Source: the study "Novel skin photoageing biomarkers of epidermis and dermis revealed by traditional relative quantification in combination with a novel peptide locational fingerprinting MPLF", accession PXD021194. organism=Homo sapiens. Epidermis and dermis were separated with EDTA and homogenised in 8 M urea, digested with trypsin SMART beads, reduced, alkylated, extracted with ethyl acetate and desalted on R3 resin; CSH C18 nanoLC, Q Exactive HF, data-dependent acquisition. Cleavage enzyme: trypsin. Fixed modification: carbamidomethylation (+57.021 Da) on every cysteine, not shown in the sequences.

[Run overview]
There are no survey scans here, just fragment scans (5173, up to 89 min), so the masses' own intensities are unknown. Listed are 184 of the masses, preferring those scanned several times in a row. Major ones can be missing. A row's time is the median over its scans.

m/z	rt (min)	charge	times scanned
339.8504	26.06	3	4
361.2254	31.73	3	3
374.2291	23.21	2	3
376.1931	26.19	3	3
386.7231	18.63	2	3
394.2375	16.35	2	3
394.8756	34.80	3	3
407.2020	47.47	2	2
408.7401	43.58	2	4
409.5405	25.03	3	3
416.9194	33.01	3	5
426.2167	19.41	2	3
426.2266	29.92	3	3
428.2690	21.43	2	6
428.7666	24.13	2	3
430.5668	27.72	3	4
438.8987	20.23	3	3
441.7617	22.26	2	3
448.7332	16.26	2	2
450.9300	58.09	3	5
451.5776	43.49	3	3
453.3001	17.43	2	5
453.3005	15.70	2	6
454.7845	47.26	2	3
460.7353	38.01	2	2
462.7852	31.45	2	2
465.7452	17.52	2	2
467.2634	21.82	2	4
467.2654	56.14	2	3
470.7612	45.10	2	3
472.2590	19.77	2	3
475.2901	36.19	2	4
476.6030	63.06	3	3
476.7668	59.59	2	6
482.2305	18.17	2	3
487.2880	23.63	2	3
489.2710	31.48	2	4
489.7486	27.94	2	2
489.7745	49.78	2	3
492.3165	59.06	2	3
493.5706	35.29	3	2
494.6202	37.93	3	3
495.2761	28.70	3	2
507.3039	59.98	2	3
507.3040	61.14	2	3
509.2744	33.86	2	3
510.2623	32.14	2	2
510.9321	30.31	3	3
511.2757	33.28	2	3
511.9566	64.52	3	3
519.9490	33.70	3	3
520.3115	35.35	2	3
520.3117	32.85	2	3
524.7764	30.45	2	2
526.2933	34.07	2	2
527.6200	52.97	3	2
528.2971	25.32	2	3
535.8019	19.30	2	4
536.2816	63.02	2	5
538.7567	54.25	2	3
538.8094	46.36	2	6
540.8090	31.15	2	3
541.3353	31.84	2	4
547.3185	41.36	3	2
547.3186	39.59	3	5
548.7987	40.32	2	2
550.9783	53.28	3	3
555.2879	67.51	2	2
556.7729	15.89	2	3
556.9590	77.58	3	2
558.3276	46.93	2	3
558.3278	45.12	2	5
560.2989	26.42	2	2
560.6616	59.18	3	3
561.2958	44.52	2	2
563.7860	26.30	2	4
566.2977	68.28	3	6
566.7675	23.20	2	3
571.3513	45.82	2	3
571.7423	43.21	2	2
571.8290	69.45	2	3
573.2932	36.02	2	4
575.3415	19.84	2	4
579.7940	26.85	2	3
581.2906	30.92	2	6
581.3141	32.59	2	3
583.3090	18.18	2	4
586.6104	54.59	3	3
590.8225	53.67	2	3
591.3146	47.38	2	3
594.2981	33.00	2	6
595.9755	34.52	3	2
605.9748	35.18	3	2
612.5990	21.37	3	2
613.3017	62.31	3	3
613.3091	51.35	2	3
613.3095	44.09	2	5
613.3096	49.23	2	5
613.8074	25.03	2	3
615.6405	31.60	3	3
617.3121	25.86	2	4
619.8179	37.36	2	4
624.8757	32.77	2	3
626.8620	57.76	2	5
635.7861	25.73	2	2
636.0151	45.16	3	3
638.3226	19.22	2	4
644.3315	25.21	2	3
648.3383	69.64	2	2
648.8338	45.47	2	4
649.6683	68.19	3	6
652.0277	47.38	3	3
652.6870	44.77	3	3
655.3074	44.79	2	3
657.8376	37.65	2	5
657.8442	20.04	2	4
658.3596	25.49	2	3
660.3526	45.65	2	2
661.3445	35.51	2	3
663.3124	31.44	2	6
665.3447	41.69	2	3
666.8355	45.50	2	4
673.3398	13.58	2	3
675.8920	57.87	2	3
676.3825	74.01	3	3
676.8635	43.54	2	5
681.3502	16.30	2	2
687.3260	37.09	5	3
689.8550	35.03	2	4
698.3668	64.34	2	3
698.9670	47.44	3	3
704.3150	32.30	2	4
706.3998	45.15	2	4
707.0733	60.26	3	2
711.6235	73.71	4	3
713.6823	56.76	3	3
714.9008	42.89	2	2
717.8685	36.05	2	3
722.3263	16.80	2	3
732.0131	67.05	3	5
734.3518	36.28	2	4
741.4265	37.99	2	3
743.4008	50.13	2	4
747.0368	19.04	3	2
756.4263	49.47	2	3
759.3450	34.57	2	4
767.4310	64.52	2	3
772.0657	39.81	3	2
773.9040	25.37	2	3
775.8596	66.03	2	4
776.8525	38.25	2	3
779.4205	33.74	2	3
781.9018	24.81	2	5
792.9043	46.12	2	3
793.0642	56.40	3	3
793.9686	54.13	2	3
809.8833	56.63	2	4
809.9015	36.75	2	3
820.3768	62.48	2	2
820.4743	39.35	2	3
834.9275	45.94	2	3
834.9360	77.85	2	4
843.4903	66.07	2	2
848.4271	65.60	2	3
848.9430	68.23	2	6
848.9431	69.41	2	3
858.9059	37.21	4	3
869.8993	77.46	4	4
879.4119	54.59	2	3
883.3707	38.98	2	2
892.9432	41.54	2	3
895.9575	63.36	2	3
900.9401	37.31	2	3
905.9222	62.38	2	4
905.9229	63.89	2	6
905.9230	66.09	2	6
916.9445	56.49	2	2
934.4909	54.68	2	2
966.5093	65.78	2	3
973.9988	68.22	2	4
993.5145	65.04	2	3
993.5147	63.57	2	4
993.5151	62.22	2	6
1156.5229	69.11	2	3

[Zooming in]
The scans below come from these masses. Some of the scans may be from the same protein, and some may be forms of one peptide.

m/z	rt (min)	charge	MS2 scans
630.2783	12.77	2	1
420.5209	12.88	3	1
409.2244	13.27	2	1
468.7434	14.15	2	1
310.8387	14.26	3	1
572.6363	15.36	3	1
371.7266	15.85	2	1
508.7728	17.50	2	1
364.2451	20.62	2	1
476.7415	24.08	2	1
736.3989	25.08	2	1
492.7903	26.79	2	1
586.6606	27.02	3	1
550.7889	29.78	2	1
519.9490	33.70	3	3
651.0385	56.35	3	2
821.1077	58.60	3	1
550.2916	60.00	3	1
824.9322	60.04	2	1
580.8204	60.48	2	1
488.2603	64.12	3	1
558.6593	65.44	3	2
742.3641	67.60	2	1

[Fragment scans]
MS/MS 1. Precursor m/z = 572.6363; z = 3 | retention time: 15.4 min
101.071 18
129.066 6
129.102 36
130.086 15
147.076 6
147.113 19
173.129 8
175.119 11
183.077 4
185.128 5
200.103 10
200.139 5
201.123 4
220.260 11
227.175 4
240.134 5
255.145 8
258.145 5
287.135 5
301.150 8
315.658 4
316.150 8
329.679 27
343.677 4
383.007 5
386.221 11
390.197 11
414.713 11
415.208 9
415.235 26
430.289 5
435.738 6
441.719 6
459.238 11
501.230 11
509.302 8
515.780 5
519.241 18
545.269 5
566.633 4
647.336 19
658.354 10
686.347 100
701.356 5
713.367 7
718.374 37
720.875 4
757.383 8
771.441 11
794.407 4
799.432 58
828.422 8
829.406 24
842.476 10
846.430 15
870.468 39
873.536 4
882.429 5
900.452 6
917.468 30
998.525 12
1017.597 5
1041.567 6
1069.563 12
Matched peaks:
101.07  Q immonium
129.10  y1-H2O
130.09  y1-NH3
147.11  y1
185.13  internal LA
200.10  internal AQ
200.14  internal AK
227.18  internal IL
258.15  y2-H2O
287.14  b5++
315.66  y5-NH3++
343.68  b6++
390.20  y3
414.71  y7-H2O++
415.21  y7-NH3++
435.74  b8++
459.24  y8++
501.23  y4-H2O
515.78  y9++
519.24  y4
566.63  precursor-H2O+++
647.34  y5
658.35  a6
686.35  b6
718.37  y6
720.88  b13++
799.43  b7
828.42  y7-H2O
829.41  y7-NH3
842.48  a8
846.43  y7
870.47  b8
917.47  y8
998.53  b9
1041.57  a10
1069.56  b10
Ranked matches:
- ASREEILAQAKENEK 99%
From: Myosin-9 (MYH9, P35579)

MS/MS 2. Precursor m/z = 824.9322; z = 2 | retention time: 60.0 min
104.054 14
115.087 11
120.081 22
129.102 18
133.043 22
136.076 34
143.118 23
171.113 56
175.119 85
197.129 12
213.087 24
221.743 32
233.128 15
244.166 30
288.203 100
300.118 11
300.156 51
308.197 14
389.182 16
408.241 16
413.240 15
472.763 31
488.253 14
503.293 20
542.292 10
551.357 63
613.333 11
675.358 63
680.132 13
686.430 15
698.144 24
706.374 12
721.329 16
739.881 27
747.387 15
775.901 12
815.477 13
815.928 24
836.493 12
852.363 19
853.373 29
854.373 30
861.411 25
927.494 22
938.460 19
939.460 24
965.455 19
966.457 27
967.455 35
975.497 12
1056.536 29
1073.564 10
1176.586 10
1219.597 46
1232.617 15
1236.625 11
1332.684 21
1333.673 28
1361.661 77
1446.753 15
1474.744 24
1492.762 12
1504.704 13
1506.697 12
Matched peaks:
136.08  Y immonium
143.12  a2
171.11  b2
175.12  y1
288.20  y2
300.16  b3
408.24  y6++
413.24  b4
472.76  y7++
675.36  y10++
686.43  y5
739.88  y11++
815.48  y6
815.93  precursor-H2O++
927.49  y7-NH3
1056.54  y8-NH3
1073.56  y8
1219.60  y9-NH3
1232.62  b10
1236.63  y9
1332.68  y10-NH3
1333.67  a11
1361.66  b11
1446.75  a12
1474.74  b12
Ranked matches:
- VAELYEEELRELR 99%
From: Desmin (DES, P17661)

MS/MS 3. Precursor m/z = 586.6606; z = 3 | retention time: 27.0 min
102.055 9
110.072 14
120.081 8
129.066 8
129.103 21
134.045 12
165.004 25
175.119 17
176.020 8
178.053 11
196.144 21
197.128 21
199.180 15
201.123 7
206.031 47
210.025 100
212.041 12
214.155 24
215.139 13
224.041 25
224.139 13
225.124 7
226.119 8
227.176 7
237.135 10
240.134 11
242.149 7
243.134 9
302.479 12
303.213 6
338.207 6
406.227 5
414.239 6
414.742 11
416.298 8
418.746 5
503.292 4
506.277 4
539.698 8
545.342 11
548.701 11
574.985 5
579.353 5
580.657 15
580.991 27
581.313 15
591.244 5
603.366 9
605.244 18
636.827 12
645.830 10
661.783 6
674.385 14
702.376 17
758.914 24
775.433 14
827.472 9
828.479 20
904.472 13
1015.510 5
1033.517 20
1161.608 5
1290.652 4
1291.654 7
Matched peaks:
102.06  E immonium
175.12  y1
214.16  a2
224.14  b2-H2O
225.12  b2-NH3
242.15  b2
303.21  y2
338.21  b3-NH3
416.30  y3
418.75  b7-H2O++
506.28  y12+++
545.34  y4
579.35  b5-H2O
580.66  precursor-H2O+++
580.99  precursor-NH3+++
581.31  y9++
636.83  y10-H2O++
645.83  y10++
674.39  y5
702.38  y11++
758.91  y12++
775.43  y6
904.47  y7
1015.51  y8-H2O
1033.52  y8
1161.61  y9
1290.65  y10
Ranked matches:
- QIILEKEETEELKR 99%
From: X-ray repair cross-complementing protein 6 (XRCC6, P12956)

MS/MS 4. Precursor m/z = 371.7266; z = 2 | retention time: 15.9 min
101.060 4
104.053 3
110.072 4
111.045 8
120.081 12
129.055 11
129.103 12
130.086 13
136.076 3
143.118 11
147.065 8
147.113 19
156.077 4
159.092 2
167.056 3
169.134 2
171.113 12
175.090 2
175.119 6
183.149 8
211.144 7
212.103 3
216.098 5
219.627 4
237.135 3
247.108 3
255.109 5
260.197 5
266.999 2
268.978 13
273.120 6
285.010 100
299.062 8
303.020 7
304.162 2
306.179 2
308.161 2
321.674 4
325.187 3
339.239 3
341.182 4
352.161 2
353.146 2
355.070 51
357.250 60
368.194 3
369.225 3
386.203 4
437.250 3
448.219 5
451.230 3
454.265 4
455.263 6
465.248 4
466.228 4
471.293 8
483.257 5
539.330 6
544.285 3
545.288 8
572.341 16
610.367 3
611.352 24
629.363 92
Matched peaks:
129.10  y1-H2O
130.09  y1-NH3
143.12  a2
147.11  y1
171.11  b2
183.15  internal PL-CO
211.14  internal PL
212.10  internal NP
216.10  internal TN
255.11  internal GTN-H2O
260.20  y2
273.12  internal GTN
306.18  y6-H2O++
325.19  internal NPL
339.24  y3-H2O
357.25  y3
368.19  b4-H2O
386.20  b4
454.27  y4-NH3
455.26  a5
465.25  b5-H2O
466.23  b5-NH3
471.29  y4
483.26  b5
572.34  y5
611.35  y6-H2O
629.36  y6
Ranked matches:
- LGTNPLK 99%
From: Decorin (DCN, P07585)

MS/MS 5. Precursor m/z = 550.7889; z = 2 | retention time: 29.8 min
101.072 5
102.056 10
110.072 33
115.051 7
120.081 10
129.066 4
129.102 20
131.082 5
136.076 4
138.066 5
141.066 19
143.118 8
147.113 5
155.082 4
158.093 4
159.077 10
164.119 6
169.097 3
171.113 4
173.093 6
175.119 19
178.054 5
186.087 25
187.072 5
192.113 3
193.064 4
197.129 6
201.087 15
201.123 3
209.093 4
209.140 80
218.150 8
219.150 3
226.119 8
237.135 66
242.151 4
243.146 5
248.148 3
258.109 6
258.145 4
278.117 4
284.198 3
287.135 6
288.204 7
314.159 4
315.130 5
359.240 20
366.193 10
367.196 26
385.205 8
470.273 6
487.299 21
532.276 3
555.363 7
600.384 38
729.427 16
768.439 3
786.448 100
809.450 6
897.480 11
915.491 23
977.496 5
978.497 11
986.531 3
Matched peaks:
101.07  Q immonium
102.06  E immonium
115.05  b2
158.09  a3
175.12  y1
186.09  b3
258.11  internal GAE
287.14  a4
288.20  y2
315.13  b4
359.24  y3
470.27  y4-NH3
487.30  y4
600.38  y5
729.43  y6
768.44  y7-H2O
786.45  y7
897.48  y8-H2O
915.49  y8
986.53  y9
Ranked matches:
- GGAEGELQALR 99%
From: Plectin (PLEC, Q15149)

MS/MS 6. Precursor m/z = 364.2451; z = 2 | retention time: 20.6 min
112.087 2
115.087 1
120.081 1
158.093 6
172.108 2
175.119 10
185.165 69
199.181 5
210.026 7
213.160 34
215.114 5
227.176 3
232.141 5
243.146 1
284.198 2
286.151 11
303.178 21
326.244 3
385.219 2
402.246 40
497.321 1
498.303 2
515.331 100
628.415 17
Matched peaks:
112.09  R-NH3 immonium
158.09  y1-NH3
175.12  y1
185.17  a2
199.18  internal LL-CO
213.16  b2
215.11  y2-NH3
227.18  internal LL
232.14  y2
284.20  internal LVA
286.15  y3-NH3
303.18  y3
326.24  b3
385.22  y4-NH3
402.25  y4
498.30  y5-NH3
515.33  y5
628.42  y6
Ranked matches:
- VLLVAGR 99%
From: Collagen alpha-3(VI) chain (COL6A3, P12111) (or a close relative)

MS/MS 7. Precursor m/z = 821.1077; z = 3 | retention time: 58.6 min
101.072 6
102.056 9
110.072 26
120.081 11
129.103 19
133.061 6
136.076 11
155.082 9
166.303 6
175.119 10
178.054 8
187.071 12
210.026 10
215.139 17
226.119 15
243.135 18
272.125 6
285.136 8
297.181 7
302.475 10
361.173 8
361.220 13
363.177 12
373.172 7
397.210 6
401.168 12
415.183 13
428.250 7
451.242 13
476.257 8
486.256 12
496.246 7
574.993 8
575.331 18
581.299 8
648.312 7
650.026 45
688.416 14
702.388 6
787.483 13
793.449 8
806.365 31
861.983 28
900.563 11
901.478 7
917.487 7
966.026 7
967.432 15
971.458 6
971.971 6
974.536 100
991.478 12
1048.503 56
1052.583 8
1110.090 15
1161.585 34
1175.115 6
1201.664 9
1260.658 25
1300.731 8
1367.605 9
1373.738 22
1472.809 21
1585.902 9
Matched peaks:
101.07  Q immonium
102.06  E immonium
110.07  H immonium
175.12  y1
215.14  a2
226.12  internal PQ
243.14  b2
272.13  internal DGV
361.22  y3
363.18  internal PQH
401.17  internal EDGV
415.18  b4
486.26  b9-H2O++
496.25  y9++
575.33  internal PQHLV
581.30  y11++
688.42  internal PQHLVL
793.45  y15++
806.37  y7
861.98  y16++
917.49  y17-NH3++
966.03  y18-NH3++
974.54  y18++
991.48  y9
1048.50  y10
1052.58  y20++
1110.09  y21++
1161.59  y11
1201.66  b11
1260.66  y12
1300.73  b12
1373.74  y13
1472.81  y14
1585.90  y15
Ranked matches:
- IEDGVPQHLVLVLGGKSQDDVSR 99%
From: Collagen alpha-3(VI) chain (COL6A3, P12111)

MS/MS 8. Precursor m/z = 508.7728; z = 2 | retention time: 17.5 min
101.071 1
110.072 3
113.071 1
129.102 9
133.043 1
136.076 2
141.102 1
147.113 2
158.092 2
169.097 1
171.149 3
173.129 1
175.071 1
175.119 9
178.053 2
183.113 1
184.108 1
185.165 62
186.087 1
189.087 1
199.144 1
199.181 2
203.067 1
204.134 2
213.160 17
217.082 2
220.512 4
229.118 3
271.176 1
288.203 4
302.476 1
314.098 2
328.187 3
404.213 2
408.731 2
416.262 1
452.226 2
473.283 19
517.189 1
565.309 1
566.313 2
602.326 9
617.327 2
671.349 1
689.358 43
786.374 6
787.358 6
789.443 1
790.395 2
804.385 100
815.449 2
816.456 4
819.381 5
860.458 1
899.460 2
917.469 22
Matched peaks:
101.07  Q immonium
158.09  y1-NH3
175.07  internal DS-CO
175.12  y1
185.17  a2
186.09  internal GQ
189.09  internal SE-CO
203.07  internal DS
213.16  b2
217.08  internal SE
229.12  internal LD
271.18  y2-NH3
288.20  y2
328.19  b3
416.26  y3
473.28  y4
602.33  y5
671.35  y6-H2O
689.36  y6
786.37  y7-H2O
787.36  y7-NH3
804.39  y7
899.46  y8-H2O
917.47  y8
Ranked matches:
- VLDSEGQLR 99%
From: EMILIN-1 (EMILIN1, Q9Y6C2)

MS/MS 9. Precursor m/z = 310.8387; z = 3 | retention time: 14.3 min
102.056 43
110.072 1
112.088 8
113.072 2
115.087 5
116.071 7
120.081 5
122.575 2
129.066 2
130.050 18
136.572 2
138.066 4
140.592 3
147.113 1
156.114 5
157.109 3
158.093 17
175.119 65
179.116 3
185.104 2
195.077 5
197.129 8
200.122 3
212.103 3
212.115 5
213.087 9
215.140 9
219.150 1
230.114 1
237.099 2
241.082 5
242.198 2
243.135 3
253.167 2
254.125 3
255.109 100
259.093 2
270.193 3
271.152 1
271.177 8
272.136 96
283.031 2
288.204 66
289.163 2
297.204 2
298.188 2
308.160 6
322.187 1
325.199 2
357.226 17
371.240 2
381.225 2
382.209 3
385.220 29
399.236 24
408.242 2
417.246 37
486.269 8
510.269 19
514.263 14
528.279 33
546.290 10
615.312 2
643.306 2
Matched peaks:
102.06  E immonium
112.09  R-NH3 immonium
136.57  b2++
157.11  y1-H2O
158.09  y1-NH3
175.12  y1
200.12  y3-H2O++
215.14  internal IE-CO
241.08  internal EE-H2O
243.14  internal IE
254.13  b2-H2O
255.11  b2-NH3
259.09  internal EE
270.19  y2-H2O
271.18  y2-NH3
272.14  b2
288.20  y2
357.23  a3
385.22  b3
399.24  y3-H2O
408.24  y6++
417.25  y3
486.27  a4
514.26  b4
528.28  y4-H2O
546.29  y4
615.31  a5
643.31  b5
Ranked matches:
- DRIEEIR 99%
From: Mimecan (OGN, P20774) (or a close relative)

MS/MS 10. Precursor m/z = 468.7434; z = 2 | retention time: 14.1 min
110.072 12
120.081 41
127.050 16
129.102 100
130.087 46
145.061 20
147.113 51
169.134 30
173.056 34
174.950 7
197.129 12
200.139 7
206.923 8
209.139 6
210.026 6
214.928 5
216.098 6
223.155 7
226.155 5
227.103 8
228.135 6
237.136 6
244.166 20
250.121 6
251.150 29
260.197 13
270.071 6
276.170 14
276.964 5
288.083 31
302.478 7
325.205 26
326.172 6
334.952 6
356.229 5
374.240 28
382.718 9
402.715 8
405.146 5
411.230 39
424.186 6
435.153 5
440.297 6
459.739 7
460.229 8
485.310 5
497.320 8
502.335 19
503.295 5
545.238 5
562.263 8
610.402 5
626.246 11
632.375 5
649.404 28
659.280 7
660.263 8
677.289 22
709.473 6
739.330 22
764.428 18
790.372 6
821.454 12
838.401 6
Matched peaks:
120.08  F immonium
129.10  y1-H2O
130.09  y1-NH3
145.06  a2
147.11  y1
173.06  b2
200.14  internal NL-CO
228.14  internal NL
260.20  y2
270.07  b3-H2O
276.17  internal FK
288.08  b3
325.21  y5++
356.23  y3-H2O
374.24  y3
382.72  y6++
402.72  y7-NH3++
411.23  y7++
435.15  b4
459.74  precursor-H2O++
460.23  precursor-NH3++
485.31  y4-NH3
502.34  y4
503.30  internal FKNL
545.24  b5-H2O
632.38  y5-NH3
649.40  y5
659.28  b6-H2O
660.26  b6-NH3
677.29  b6
764.43  y6
790.37  b7
821.45  y7
Ranked matches:
- DGDFKNLK 99%
From: Decorin (DCN, P07585)

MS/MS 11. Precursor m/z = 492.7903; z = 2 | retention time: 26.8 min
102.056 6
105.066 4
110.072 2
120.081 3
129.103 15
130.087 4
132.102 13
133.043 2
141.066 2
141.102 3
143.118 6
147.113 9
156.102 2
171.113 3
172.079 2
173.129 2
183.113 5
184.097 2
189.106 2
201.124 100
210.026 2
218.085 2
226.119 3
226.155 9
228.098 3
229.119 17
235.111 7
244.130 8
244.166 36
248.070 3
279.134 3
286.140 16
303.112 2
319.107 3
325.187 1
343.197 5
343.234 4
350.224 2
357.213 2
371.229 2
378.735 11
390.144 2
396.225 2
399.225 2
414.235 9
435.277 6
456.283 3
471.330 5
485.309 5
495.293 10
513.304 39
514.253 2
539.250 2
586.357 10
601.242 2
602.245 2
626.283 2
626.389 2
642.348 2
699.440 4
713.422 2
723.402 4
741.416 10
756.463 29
Matched peaks:
129.10  y1-H2O
130.09  y1-NH3
143.12  internal LG-CO
147.11  y1
171.11  internal LG
201.12  a2
226.16  y2-H2O
229.12  b2
244.13  internal DK
244.17  y2
286.14  b3
343.20  internal DKV
343.23  y3
350.22  y6++
357.21  internal LDK
371.23  a4
378.74  y7++
399.23  b4
414.24  internal GLDK
435.28  y8++
456.28  internal LDKV
471.33  y4
514.25  b5
586.36  y5
642.35  b6
699.44  y6
713.42  a7
723.40  b7-H2O
741.42  b7
756.46  y7
Ranked matches:
- DLGLDKVPK 99%
From: Decorin (DCN, P07585)

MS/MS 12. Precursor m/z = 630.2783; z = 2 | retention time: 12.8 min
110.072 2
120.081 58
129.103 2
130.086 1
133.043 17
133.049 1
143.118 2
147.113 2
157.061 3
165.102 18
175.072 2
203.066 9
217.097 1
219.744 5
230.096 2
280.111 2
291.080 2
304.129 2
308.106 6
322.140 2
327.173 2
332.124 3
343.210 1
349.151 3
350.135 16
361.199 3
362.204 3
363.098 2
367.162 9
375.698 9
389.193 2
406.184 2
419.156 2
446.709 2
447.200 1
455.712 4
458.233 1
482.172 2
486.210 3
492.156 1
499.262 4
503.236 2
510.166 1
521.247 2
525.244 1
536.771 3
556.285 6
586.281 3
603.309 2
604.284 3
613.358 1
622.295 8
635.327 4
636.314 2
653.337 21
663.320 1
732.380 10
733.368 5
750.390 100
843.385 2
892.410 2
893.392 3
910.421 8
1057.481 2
Matched peaks:
110.07  H immonium
120.08  F immonium
129.10  y1-H2O
130.09  y1-NH3
133.04  C(cam) immonium
147.11  y1
175.07  a2
203.07  b2
280.11  internal FC-CO
308.11  internal FC
322.14  a3
327.17  y6++
332.12  b3-H2O
350.14  b3
362.20  y3
375.70  y7++
389.19  internal PPGH
406.18  internal PGHN
446.71  y8-H2O++
447.20  y8-NH3++
455.71  y8++
482.17  a4
492.16  b4-H2O
499.26  y4
503.24  internal PPGHN
510.17  b4
556.29  y5
604.28  internal PPGHNT
635.33  y6-H2O
636.31  y6-NH3
653.34  y6
732.38  y7-H2O
733.37  y7-NH3
750.39  y7
892.41  y8-H2O
893.39  y8-NH3
910.42  y8
1057.48  y9
Ranked matches:
- SDFCPPGHNTK 99%
From: Decorin (DCN, P07585)

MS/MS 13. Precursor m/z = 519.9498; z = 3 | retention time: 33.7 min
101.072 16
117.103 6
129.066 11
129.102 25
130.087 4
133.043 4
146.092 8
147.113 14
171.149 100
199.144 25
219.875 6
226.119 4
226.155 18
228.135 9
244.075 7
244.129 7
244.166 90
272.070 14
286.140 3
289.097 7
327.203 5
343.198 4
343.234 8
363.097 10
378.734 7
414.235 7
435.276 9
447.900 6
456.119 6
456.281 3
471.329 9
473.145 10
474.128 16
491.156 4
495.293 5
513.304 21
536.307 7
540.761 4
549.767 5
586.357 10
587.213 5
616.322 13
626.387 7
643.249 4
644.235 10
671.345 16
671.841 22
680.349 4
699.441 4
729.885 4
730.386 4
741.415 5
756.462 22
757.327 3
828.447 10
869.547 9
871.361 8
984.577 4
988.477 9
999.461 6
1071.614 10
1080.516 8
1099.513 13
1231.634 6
Relative to scan 11, this peptide measures about 573.26 Da heavier. Recurring here: scan 11's y2, y3, y4, y5, y6, y7, y7++ and y8++.
Matched peaks:
101.07  Q immonium
129.10  y1-H2O
130.09  y1-NH3
133.04  C(cam) immonium
147.11  y1
171.15  a2
199.14  b2
226.16  y2-H2O
228.14  internal VQ
244.13  internal DK
244.17  y2
286.14  internal DLG
289.10  internal QC
327.20  b3
343.20  internal DKV
343.23  y3
363.10  internal CSD
378.73  y7++
414.24  internal GLDK
435.28  y8++
456.28  internal LDKV
471.33  y4
491.16  internal QCSD
536.31  y10++
586.36  y5
616.32  y11++
671.35  y12-H2O++
671.84  y12-NH3++
680.35  y12++
699.44  y6
729.89  y13++
730.39  y13++ isotope
756.46  y7
869.55  y8
984.58  y9
1071.61  y10
1231.63  y11
Ranked matches:
- VVQCSDLGLDKVPK 99%
From: Decorin (DCN, P07585)

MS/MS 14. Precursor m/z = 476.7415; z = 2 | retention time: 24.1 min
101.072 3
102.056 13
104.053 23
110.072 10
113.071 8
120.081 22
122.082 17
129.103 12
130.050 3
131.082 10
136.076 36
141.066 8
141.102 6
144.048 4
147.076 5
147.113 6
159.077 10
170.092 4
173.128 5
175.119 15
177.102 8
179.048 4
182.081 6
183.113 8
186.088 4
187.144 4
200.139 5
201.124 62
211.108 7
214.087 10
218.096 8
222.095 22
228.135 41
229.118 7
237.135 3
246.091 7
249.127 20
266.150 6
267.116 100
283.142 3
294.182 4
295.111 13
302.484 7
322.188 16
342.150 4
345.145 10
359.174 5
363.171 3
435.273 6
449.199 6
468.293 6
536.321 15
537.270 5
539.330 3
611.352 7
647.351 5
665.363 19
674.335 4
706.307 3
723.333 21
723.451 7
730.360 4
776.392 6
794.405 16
Matched peaks:
102.06  E immonium
120.08  F immonium
131.08  a2
141.07  b2-H2O
159.08  b2
175.12  y1
322.19  y2
435.27  y3
536.32  y4
647.35  y5-H2O
665.36  y5
776.39  y6-H2O
794.41  y6
Ranked matches:
- GTEETIFR 99%
From: Scavenger receptor class A member 5 (SCARA5, Q6ZMJ2)

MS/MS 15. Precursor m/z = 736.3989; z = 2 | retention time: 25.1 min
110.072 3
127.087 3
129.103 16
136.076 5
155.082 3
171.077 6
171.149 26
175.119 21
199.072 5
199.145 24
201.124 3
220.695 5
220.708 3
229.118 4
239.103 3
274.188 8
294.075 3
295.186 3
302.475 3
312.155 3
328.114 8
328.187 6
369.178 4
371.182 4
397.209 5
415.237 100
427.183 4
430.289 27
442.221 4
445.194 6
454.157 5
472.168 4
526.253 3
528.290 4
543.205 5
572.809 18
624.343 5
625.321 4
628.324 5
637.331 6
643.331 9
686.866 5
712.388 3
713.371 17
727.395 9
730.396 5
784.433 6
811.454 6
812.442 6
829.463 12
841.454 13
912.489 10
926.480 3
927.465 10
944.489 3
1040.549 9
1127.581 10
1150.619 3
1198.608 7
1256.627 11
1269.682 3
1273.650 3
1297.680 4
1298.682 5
Matched peaks:
171.15  a2
175.12  y1
199.15  b2
201.12  internal SL
229.12  internal VE
274.19  y2
328.19  b3
397.21  b4-H2O
415.24  y7++
430.29  y3
445.19  internal ESLD
528.29  y4-NH3
572.81  y10++
625.32  b6-H2O
628.32  y11-H2O++
637.33  y11++
643.33  b6
686.87  y12++
712.39  y6-H2O
713.37  y6-NH3
727.40  precursor-H2O++
730.40  y6
811.45  y7-H2O
812.44  y7-NH3
829.46  y7
926.48  y8-H2O
944.49  y8
1040.55  y9-NH3
1127.58  y10-NH3
1198.61  b11
1256.63  y11-NH3
1269.68  a12
1273.65  y11
1297.68  b12
1298.68  b12 isotope
Ranked matches:
- VVESLDVGQDRVR 99%
From: Collagen alpha-3(VI) chain (COL6A3, P12111)

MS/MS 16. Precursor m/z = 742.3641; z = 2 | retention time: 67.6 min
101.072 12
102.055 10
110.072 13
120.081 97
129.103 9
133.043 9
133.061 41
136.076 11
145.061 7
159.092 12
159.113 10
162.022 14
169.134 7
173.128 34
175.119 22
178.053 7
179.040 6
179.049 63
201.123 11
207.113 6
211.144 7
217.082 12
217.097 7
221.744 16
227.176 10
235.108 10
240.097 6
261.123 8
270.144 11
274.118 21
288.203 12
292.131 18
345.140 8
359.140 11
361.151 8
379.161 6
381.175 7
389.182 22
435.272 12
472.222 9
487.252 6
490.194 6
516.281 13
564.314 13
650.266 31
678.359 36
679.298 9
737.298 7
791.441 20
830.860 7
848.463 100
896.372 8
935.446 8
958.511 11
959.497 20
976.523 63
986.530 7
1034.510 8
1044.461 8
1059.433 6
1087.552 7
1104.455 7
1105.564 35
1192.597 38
Matched peaks:
101.07  Q immonium
102.06  E immonium
120.08  F immonium
145.06  b2
175.12  y1
207.11  internal SF-CO
217.08  internal SE
217.10  internal SF-H2O
235.11  internal SF
274.12  b3-H2O
288.20  y2
292.13  b3
345.14  internal SEQ
361.15  b4-H2O
379.16  b4
435.27  y3
490.19  b5-H2O
564.31  y4
678.36  y5
791.44  y6
848.46  y7
958.51  y8-H2O
959.50  y8-NH3
976.52  y8
1087.55  y9-H2O
1105.56  y9
1192.60  y10
Ranked matches:
- GSFSEQGINEFLR 99%
From: Protein disulfide-isomerase A6 (PDIA6, Q15084)

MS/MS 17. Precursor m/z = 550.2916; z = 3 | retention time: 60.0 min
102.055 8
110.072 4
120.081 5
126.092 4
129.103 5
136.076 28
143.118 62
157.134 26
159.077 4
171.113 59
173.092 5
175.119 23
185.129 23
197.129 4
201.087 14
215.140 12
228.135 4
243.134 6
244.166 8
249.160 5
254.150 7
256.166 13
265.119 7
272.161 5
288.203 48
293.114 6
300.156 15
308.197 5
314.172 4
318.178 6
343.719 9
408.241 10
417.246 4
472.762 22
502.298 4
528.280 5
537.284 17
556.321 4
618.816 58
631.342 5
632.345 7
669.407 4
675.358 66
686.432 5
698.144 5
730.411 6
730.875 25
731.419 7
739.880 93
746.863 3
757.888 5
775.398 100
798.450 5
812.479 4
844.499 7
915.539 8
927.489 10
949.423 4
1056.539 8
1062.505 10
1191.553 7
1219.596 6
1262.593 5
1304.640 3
The same neutral mass as scan 2, in a different charge state and at about the same time. Shared peaks include scan 2's b3, y1, y2, y5, y6++, y7++, y10++ and y11++.
Matched peaks:
102.06  E immonium
136.08  Y immonium
143.12  a2
171.11  b2
173.09  internal AE-CO
175.12  y1
201.09  internal AE
215.14  internal EL-CO
243.13  internal EL
265.12  internal YE-CO
272.16  a3
288.20  y2
293.11  internal YE
300.16  b3
314.17  internal AEL
343.72  y5++
408.24  y6++
417.25  y3
472.76  y7++
528.28  y8-H2O++
537.28  y8++
556.32  y4-NH3
618.82  y9++
669.41  y5-NH3
675.36  y10++
686.43  y5
730.88  y11-H2O++
739.88  y11++
775.40  y12++
798.45  y6-NH3
927.49  y7-NH3
1056.54  y8-NH3
1219.60  y9-NH3
Ranked matches:
- VAELYEEELRELR 99%
From: Desmin (DES, P17661)

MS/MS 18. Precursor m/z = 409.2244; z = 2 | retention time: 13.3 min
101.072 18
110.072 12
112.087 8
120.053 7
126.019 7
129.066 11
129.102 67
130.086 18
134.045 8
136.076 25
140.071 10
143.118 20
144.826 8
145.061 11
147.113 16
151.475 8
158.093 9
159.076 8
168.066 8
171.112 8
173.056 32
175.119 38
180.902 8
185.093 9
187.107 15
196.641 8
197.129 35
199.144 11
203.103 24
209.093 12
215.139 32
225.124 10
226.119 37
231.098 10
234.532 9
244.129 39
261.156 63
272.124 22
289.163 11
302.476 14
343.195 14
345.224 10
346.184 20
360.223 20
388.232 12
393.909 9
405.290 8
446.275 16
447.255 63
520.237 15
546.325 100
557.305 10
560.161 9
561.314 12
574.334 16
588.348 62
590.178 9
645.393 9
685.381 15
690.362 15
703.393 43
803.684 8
Matched peaks:
129.10  y1-H2O
130.09  y1-NH3
145.06  a2
147.11  y1
173.06  b2
244.13  a3
261.16  y2
272.12  b3
343.20  y3-NH3
360.22  y3
447.26  y4
546.33  y5
645.39  y6
685.38  y7-NH3
Ranked matches:
- DGVVSVNK 99%
From: Nidogen-2 (NID2, Q14112)

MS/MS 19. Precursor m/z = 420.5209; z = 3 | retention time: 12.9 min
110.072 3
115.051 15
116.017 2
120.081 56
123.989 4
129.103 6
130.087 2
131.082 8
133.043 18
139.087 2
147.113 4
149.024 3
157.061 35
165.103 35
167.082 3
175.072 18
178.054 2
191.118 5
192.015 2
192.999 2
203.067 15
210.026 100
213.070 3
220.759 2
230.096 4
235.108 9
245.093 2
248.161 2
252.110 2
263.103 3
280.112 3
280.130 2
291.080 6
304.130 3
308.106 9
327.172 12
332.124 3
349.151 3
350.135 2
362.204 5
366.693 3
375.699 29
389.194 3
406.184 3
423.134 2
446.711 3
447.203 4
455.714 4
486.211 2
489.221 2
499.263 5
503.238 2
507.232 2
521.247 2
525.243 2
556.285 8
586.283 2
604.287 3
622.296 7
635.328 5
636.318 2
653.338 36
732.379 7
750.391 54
Same neutral mass as scan 12, in a different charge state and at about the same time. The peaks in common include scan 12's y3, y4, y5, y6, y6++, y7, y7++ and y8++.
Matched peaks:
110.07  H immonium
120.08  F immonium
129.10  y1-H2O
130.09  y1-NH3
133.04  C(cam) immonium
147.11  y1
175.07  a2
203.07  b2
235.11  internal DF-CO
248.16  y2
252.11  internal HN
263.10  internal DF
280.11  internal FC-CO
308.11  internal FC
327.17  y6++
332.12  b3-H2O
350.14  b3
362.20  y3
366.69  y7-H2O++
375.70  y7++
389.19  internal PPGH
406.18  internal PGHN
423.13  internal DFC
446.71  y8-H2O++
447.20  y8-NH3++
455.71  y8++
499.26  y4
503.24  internal PPGHN
507.23  internal PGHNT
556.29  y5
604.29  internal PPGHNT
635.33  y6-H2O
653.34  y6
732.38  y7-H2O
750.39  y7
Ranked matches:
- SDFCPPGHNTK 99%
From: Decorin (DCN, P07585)

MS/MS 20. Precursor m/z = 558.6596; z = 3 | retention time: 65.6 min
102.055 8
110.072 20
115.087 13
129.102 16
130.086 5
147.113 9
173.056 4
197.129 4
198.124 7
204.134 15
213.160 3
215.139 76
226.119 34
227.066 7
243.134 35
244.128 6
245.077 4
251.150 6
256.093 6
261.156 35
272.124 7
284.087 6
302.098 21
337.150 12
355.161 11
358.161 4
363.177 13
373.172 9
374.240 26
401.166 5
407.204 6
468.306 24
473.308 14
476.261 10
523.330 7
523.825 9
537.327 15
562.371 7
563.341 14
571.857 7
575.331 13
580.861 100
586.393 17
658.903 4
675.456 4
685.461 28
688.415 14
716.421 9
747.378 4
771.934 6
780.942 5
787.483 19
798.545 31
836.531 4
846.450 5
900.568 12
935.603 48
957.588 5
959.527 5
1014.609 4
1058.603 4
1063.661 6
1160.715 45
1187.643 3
Compared with scan 7, this peptide measures about 787.34 Da lighter. The peaks in common include scan 7's b2. Shifted by that mass: that scan's y9 to 204.13 (y2 here), y10 to 261.16 (y3 here), y11 to 374.24 (y4 here), y12 to 473.31 (y5 here), y13 to 586.39 (y6 here).
Matched peaks:
102.06  E immonium
110.07  H immonium
129.10  y1-H2O
130.09  y1-NH3
147.11  y1
173.06  internal DG
197.13  internal VP
198.12  internal PQ-CO
204.13  y2
213.16  internal LV
215.14  a2
226.12  internal PQ
227.07  internal ED-H2O
243.13  b2
244.13  y3-NH3
245.08  internal ED
251.15  internal HL
261.16  y3
272.12  internal DGV
284.09  internal EDG-H2O
302.10  internal EDG
358.16  b3
363.18  internal PQH
374.24  y4
401.17  internal EDGV
468.31  y9++
473.31  y5
476.26  internal PQHL
523.83  y10-NH3++
575.33  internal PQHLV
580.86  y11++
586.39  y6
658.90  y13++
685.46  y7
688.42  internal PQHLVL
716.42  y14++
771.93  y15-H2O++
780.94  y15++
798.55  y8
935.60  y9
1063.66  y10
1160.72  y11
Ranked matches:
- IEDGVPQHLVLVLGGK 99%
From: Collagen alpha-3(VI) chain (COL6A3, P12111)

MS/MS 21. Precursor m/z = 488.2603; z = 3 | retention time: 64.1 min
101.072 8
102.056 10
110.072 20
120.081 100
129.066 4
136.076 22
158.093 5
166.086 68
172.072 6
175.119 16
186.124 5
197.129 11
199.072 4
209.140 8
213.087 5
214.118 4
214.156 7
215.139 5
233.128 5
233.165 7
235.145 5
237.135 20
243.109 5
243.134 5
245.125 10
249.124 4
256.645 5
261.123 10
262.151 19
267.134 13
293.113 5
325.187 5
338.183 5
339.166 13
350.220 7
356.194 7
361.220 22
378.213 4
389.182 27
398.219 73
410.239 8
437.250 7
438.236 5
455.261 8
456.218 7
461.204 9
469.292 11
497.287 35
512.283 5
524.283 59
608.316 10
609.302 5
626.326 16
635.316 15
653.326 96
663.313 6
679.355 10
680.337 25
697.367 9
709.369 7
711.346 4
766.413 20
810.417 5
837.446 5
Matched peaks:
101.07  a1
102.06  E immonium
136.08  Y immonium
158.09  y1-NH3
172.07  internal GN
175.12  y1
186.12  internal NV-CO
214.12  internal NV
214.16  a2
215.14  internal LE-CO
243.11  internal GNA
243.13  internal LE
245.13  y2-NH3
262.15  y2
293.11  internal EY
338.18  b3-H2O
339.17  b3-NH3
356.19  b3
361.22  y3
437.25  b4-H2O
438.24  b4-NH3
455.26  b4
512.28  b5
524.28  y4
608.32  b6-H2O
609.30  b6-NH3
626.33  b6
635.32  y5-H2O
653.33  y5
679.36  b7-H2O
680.34  b7-NH3
697.37  b7
766.41  y6
837.45  y7
Ranked matches:
- QINVGNALEYVSR 99%
From: Collagen alpha-3(VI) chain (COL6A3, P12111)

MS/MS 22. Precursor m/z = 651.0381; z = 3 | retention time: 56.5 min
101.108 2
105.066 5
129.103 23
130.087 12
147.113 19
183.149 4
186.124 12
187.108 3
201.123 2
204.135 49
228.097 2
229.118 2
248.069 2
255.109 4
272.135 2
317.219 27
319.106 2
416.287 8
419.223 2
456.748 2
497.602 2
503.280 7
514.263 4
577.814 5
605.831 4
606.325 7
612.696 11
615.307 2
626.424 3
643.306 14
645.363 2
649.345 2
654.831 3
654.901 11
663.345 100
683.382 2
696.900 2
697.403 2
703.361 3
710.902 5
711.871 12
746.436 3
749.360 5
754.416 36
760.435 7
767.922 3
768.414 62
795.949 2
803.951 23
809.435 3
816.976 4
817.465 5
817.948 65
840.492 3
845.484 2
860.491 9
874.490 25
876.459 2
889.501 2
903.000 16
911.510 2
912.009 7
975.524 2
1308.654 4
Relative to scan 9, this peptide measures about 1020.60 Da heavier. The peaks in common include that scan's b2, b4 and b5.
Matched peaks:
101.11  K immonium
129.10  y1-H2O
130.09  y1-NH3
147.11  y1
186.12  y2-H2O
187.11  y2-NH3
204.14  y2
255.11  b2-NH3
272.14  b2
317.22  y3
416.29  y4
456.75  b7++
514.26  b4
577.81  b9++
606.33  b10++
612.70  y16+++
615.31  a5
626.42  y6
643.31  b5
645.36  precursor-NH3+++
654.83  b11-NH3++
654.90  y12++
663.35  b11++
703.36  b12-NH3++
711.87  b12++
768.41  b13++
809.44  b14-NH3++
817.95  b14++
840.49  y15++
874.49  b15++
903.00  b16++
1308.65  b11-NH3
Ranked matches:
- DRIEEIRLEGNPIVLGK 99%
From: Mimecan (OGN, P20774)

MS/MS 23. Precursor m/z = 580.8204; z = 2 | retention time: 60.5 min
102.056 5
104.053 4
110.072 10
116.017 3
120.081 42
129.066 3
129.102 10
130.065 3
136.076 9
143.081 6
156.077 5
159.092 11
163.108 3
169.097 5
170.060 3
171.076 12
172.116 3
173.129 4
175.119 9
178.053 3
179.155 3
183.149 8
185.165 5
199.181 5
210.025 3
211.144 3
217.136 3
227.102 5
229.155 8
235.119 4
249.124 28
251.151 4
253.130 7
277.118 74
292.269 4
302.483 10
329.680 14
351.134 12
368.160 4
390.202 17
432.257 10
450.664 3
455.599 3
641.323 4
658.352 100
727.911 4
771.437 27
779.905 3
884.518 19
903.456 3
Matched peaks:
102.06  E immonium
120.08  F immonium
175.12  y1
183.15  internal LP-CO
211.14  internal LP
227.10  internal PE
249.12  a2
277.12  b2
329.68  y6++
390.20  b3
432.26  y4
641.32  y6-NH3
658.35  y6
771.44  y7
884.52  y8
Ranked matches:
- FEILPEGSLR 99%
From: Hemicentin-2 (HMCN2, Q8NDA2)

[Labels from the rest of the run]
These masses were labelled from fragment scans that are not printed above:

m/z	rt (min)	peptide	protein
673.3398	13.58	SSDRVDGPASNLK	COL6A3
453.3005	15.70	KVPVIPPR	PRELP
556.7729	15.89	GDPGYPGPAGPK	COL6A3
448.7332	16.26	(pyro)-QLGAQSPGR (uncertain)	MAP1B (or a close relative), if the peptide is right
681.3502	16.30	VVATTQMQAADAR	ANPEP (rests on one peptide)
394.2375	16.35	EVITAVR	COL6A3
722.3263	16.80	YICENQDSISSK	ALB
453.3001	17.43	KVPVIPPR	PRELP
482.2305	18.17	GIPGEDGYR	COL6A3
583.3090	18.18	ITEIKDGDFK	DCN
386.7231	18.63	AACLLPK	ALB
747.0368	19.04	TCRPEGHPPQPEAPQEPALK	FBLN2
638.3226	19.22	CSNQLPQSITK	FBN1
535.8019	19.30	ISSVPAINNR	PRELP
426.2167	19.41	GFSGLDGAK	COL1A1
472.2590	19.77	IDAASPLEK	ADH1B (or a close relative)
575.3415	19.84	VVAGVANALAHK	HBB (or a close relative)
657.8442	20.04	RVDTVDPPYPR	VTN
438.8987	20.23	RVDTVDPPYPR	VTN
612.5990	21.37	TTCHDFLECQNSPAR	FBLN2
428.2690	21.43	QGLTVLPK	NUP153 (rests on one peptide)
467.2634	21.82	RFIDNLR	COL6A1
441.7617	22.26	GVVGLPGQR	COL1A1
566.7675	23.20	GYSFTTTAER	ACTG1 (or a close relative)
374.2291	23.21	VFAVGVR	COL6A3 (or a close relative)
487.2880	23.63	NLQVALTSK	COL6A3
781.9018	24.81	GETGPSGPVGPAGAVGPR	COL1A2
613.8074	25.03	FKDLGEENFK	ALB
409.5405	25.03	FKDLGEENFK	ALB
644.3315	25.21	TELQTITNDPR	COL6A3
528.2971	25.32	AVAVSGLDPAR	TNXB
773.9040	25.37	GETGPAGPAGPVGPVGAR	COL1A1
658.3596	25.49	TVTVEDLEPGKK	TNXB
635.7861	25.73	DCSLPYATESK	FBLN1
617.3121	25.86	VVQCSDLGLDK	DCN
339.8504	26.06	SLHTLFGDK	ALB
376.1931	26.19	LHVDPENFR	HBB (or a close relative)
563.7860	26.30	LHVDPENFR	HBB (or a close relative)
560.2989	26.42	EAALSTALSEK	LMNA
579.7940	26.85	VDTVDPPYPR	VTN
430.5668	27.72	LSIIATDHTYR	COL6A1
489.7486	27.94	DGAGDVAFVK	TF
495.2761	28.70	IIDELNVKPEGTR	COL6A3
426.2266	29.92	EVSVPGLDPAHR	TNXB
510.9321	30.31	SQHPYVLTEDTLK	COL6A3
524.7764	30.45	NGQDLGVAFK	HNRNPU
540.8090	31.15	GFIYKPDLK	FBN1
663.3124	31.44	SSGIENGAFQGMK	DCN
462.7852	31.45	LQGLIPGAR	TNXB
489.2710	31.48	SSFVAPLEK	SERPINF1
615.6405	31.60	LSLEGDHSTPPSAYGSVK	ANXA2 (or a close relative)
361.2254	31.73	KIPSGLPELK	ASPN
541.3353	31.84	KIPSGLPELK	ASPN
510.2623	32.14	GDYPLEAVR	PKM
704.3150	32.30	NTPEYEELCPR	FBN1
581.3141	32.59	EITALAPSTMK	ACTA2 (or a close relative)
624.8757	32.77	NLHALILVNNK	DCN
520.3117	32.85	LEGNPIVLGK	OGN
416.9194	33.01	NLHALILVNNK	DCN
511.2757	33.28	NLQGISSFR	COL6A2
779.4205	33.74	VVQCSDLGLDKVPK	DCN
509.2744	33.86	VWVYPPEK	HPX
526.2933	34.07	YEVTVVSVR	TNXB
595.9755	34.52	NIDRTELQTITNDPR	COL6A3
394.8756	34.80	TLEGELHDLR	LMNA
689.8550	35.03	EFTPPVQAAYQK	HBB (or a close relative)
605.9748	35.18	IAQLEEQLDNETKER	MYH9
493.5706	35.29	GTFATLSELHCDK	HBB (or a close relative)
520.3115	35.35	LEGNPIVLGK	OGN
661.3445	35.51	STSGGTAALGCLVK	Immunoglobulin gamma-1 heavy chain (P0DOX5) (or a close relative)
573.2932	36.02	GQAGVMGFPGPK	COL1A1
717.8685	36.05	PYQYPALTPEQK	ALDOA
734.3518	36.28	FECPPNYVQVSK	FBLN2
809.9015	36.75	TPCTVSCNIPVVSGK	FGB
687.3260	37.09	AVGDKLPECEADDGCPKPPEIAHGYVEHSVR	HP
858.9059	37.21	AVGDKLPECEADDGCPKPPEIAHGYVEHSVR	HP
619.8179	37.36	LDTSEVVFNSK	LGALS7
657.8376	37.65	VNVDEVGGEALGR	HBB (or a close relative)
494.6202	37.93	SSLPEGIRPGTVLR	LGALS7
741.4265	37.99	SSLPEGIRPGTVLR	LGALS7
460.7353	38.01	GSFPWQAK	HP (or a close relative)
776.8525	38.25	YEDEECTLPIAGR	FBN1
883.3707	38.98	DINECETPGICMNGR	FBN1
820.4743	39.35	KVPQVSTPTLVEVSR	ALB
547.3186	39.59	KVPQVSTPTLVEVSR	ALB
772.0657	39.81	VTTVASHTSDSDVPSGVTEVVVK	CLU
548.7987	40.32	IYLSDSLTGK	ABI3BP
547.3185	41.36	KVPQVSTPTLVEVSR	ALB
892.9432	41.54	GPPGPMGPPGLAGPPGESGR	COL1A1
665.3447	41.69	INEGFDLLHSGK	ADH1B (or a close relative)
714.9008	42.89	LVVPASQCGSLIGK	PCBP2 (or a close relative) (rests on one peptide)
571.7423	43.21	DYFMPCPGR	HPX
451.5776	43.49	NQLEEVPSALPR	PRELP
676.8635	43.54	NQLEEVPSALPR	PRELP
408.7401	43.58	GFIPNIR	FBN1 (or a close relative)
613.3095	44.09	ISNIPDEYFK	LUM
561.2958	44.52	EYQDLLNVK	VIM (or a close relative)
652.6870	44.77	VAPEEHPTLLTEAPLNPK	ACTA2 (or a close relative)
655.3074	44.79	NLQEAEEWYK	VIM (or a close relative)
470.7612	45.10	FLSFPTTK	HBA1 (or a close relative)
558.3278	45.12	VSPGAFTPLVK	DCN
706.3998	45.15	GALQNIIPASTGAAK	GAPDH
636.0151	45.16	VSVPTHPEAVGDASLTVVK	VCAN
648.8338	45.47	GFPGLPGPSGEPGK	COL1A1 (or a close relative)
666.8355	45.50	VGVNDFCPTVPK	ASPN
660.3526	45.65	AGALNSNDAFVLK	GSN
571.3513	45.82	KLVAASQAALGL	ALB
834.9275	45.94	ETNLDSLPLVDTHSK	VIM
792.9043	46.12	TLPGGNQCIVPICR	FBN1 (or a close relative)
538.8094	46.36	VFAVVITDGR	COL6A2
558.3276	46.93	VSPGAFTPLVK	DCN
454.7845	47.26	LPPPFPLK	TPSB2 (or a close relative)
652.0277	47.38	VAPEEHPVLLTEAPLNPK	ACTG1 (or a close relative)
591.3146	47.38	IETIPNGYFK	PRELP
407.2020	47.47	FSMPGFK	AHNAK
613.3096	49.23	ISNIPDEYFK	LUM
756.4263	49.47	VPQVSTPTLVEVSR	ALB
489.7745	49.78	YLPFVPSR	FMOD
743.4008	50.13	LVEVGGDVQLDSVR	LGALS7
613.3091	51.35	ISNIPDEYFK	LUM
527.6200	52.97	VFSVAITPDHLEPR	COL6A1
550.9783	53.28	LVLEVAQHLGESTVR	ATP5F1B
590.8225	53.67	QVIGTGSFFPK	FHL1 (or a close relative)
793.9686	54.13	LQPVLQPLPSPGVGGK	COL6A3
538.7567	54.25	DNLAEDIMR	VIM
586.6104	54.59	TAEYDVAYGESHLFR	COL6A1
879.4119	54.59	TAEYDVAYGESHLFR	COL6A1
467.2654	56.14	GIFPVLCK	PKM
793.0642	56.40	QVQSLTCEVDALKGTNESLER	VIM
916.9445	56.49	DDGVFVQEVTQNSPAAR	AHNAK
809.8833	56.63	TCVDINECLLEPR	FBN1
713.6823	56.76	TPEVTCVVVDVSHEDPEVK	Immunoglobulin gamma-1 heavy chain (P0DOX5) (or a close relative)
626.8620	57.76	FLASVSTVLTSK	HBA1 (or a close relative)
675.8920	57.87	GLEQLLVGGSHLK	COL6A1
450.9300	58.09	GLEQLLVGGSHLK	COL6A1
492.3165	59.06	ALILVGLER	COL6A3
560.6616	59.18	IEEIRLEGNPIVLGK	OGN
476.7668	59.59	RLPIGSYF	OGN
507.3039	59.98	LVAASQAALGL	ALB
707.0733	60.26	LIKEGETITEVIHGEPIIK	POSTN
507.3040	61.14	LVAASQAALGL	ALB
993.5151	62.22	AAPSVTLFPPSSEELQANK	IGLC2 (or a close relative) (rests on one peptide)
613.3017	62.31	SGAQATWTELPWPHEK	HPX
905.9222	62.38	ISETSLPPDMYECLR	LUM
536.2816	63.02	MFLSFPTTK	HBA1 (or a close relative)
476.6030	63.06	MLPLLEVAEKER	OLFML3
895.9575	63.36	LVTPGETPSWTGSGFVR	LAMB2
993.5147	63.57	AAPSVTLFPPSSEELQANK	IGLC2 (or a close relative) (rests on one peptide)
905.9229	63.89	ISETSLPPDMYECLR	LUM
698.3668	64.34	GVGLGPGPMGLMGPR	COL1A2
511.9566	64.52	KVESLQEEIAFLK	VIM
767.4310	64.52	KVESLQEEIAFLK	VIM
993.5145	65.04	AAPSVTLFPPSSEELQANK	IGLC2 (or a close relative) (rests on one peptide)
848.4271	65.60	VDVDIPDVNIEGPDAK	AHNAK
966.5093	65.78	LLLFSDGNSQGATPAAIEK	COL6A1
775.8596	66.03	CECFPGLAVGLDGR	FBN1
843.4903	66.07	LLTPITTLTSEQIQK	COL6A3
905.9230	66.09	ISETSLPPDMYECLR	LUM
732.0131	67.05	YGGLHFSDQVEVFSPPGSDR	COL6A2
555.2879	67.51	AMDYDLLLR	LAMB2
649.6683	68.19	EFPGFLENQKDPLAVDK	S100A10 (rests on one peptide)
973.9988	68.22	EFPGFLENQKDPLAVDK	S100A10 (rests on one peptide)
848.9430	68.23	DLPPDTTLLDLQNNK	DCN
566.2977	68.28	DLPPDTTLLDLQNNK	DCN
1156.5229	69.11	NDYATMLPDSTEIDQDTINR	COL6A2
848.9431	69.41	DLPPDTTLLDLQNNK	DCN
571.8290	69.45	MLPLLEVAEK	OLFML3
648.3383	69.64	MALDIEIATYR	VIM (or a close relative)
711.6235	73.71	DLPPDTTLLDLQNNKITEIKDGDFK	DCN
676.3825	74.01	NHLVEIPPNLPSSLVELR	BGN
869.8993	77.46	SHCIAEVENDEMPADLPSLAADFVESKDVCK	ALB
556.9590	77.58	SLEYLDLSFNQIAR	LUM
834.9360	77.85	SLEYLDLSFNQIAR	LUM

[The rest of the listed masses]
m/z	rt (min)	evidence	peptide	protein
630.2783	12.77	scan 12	SDFCPPGHNTK	DCN
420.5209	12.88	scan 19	SDFCPPGHNTK	DCN
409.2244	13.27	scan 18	DGVVSVNK	NID2
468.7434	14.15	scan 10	DGDFKNLK	DCN
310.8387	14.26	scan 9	DRIEEIR	OGN (or a close relative)
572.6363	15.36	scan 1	ASREEILAQAKENEK	MYH9
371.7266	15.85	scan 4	LGTNPLK	DCN
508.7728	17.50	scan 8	VLDSEGQLR	EMILIN1
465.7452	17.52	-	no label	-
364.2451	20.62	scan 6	VLLVAGR	COL6A3 (or a close relative)
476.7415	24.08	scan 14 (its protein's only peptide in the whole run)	GTEETIFR	SCARA5 (rests on one peptide)
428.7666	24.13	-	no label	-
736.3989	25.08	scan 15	VVESLDVGQDRVR	COL6A3
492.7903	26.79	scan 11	DLGLDKVPK	DCN
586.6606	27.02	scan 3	QIILEKEETEELKR	XRCC6
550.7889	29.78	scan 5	GGAEGELQALR	PLEC
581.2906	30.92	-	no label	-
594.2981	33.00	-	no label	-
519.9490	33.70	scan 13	VVQCSDLGLDKVPK	DCN
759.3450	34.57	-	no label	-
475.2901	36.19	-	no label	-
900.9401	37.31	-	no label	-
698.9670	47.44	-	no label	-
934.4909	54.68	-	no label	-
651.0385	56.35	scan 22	DRIEEIRLEGNPIVLGK	OGN
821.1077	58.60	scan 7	IEDGVPQHLVLVLGGKSQDDVSR	COL6A3
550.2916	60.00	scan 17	VAELYEEELRELR	DES
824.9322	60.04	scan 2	VAELYEEELRELR	DES
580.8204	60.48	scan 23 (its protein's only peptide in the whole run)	FEILPEGSLR	HMCN2 (rests on one peptide)
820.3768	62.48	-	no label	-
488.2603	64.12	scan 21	QINVGNALEYVSR	COL6A3
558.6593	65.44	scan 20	IEDGVPQHLVLVLGGK	COL6A3
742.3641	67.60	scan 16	GSFSEQGINEFLR	PDIA6

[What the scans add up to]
- Scans 4, 10, 11, 12, 13 and 19: 5 peptides of Decorin (DCN, P07585). These scans cover residues 64-77, 98-105, 181-187 and 310-320 of its 359 residues.
- Scans 6, 7, 15, 20 and 21: 5 peptides of Collagen alpha-3(VI) chain (COL6A3, P12111). These scans cover residues 945-951, 1054-1066, 1309-1321 and 1536-1558 of its 3177 residues. 1 of the peptides could also come from a close relative.
- Scans 9 and 22: 2 peptides of Mimecan (OGN, P20774). These scans cover residues 265-281 of its 298 residues. 1 of the peptides could also come from a close relative.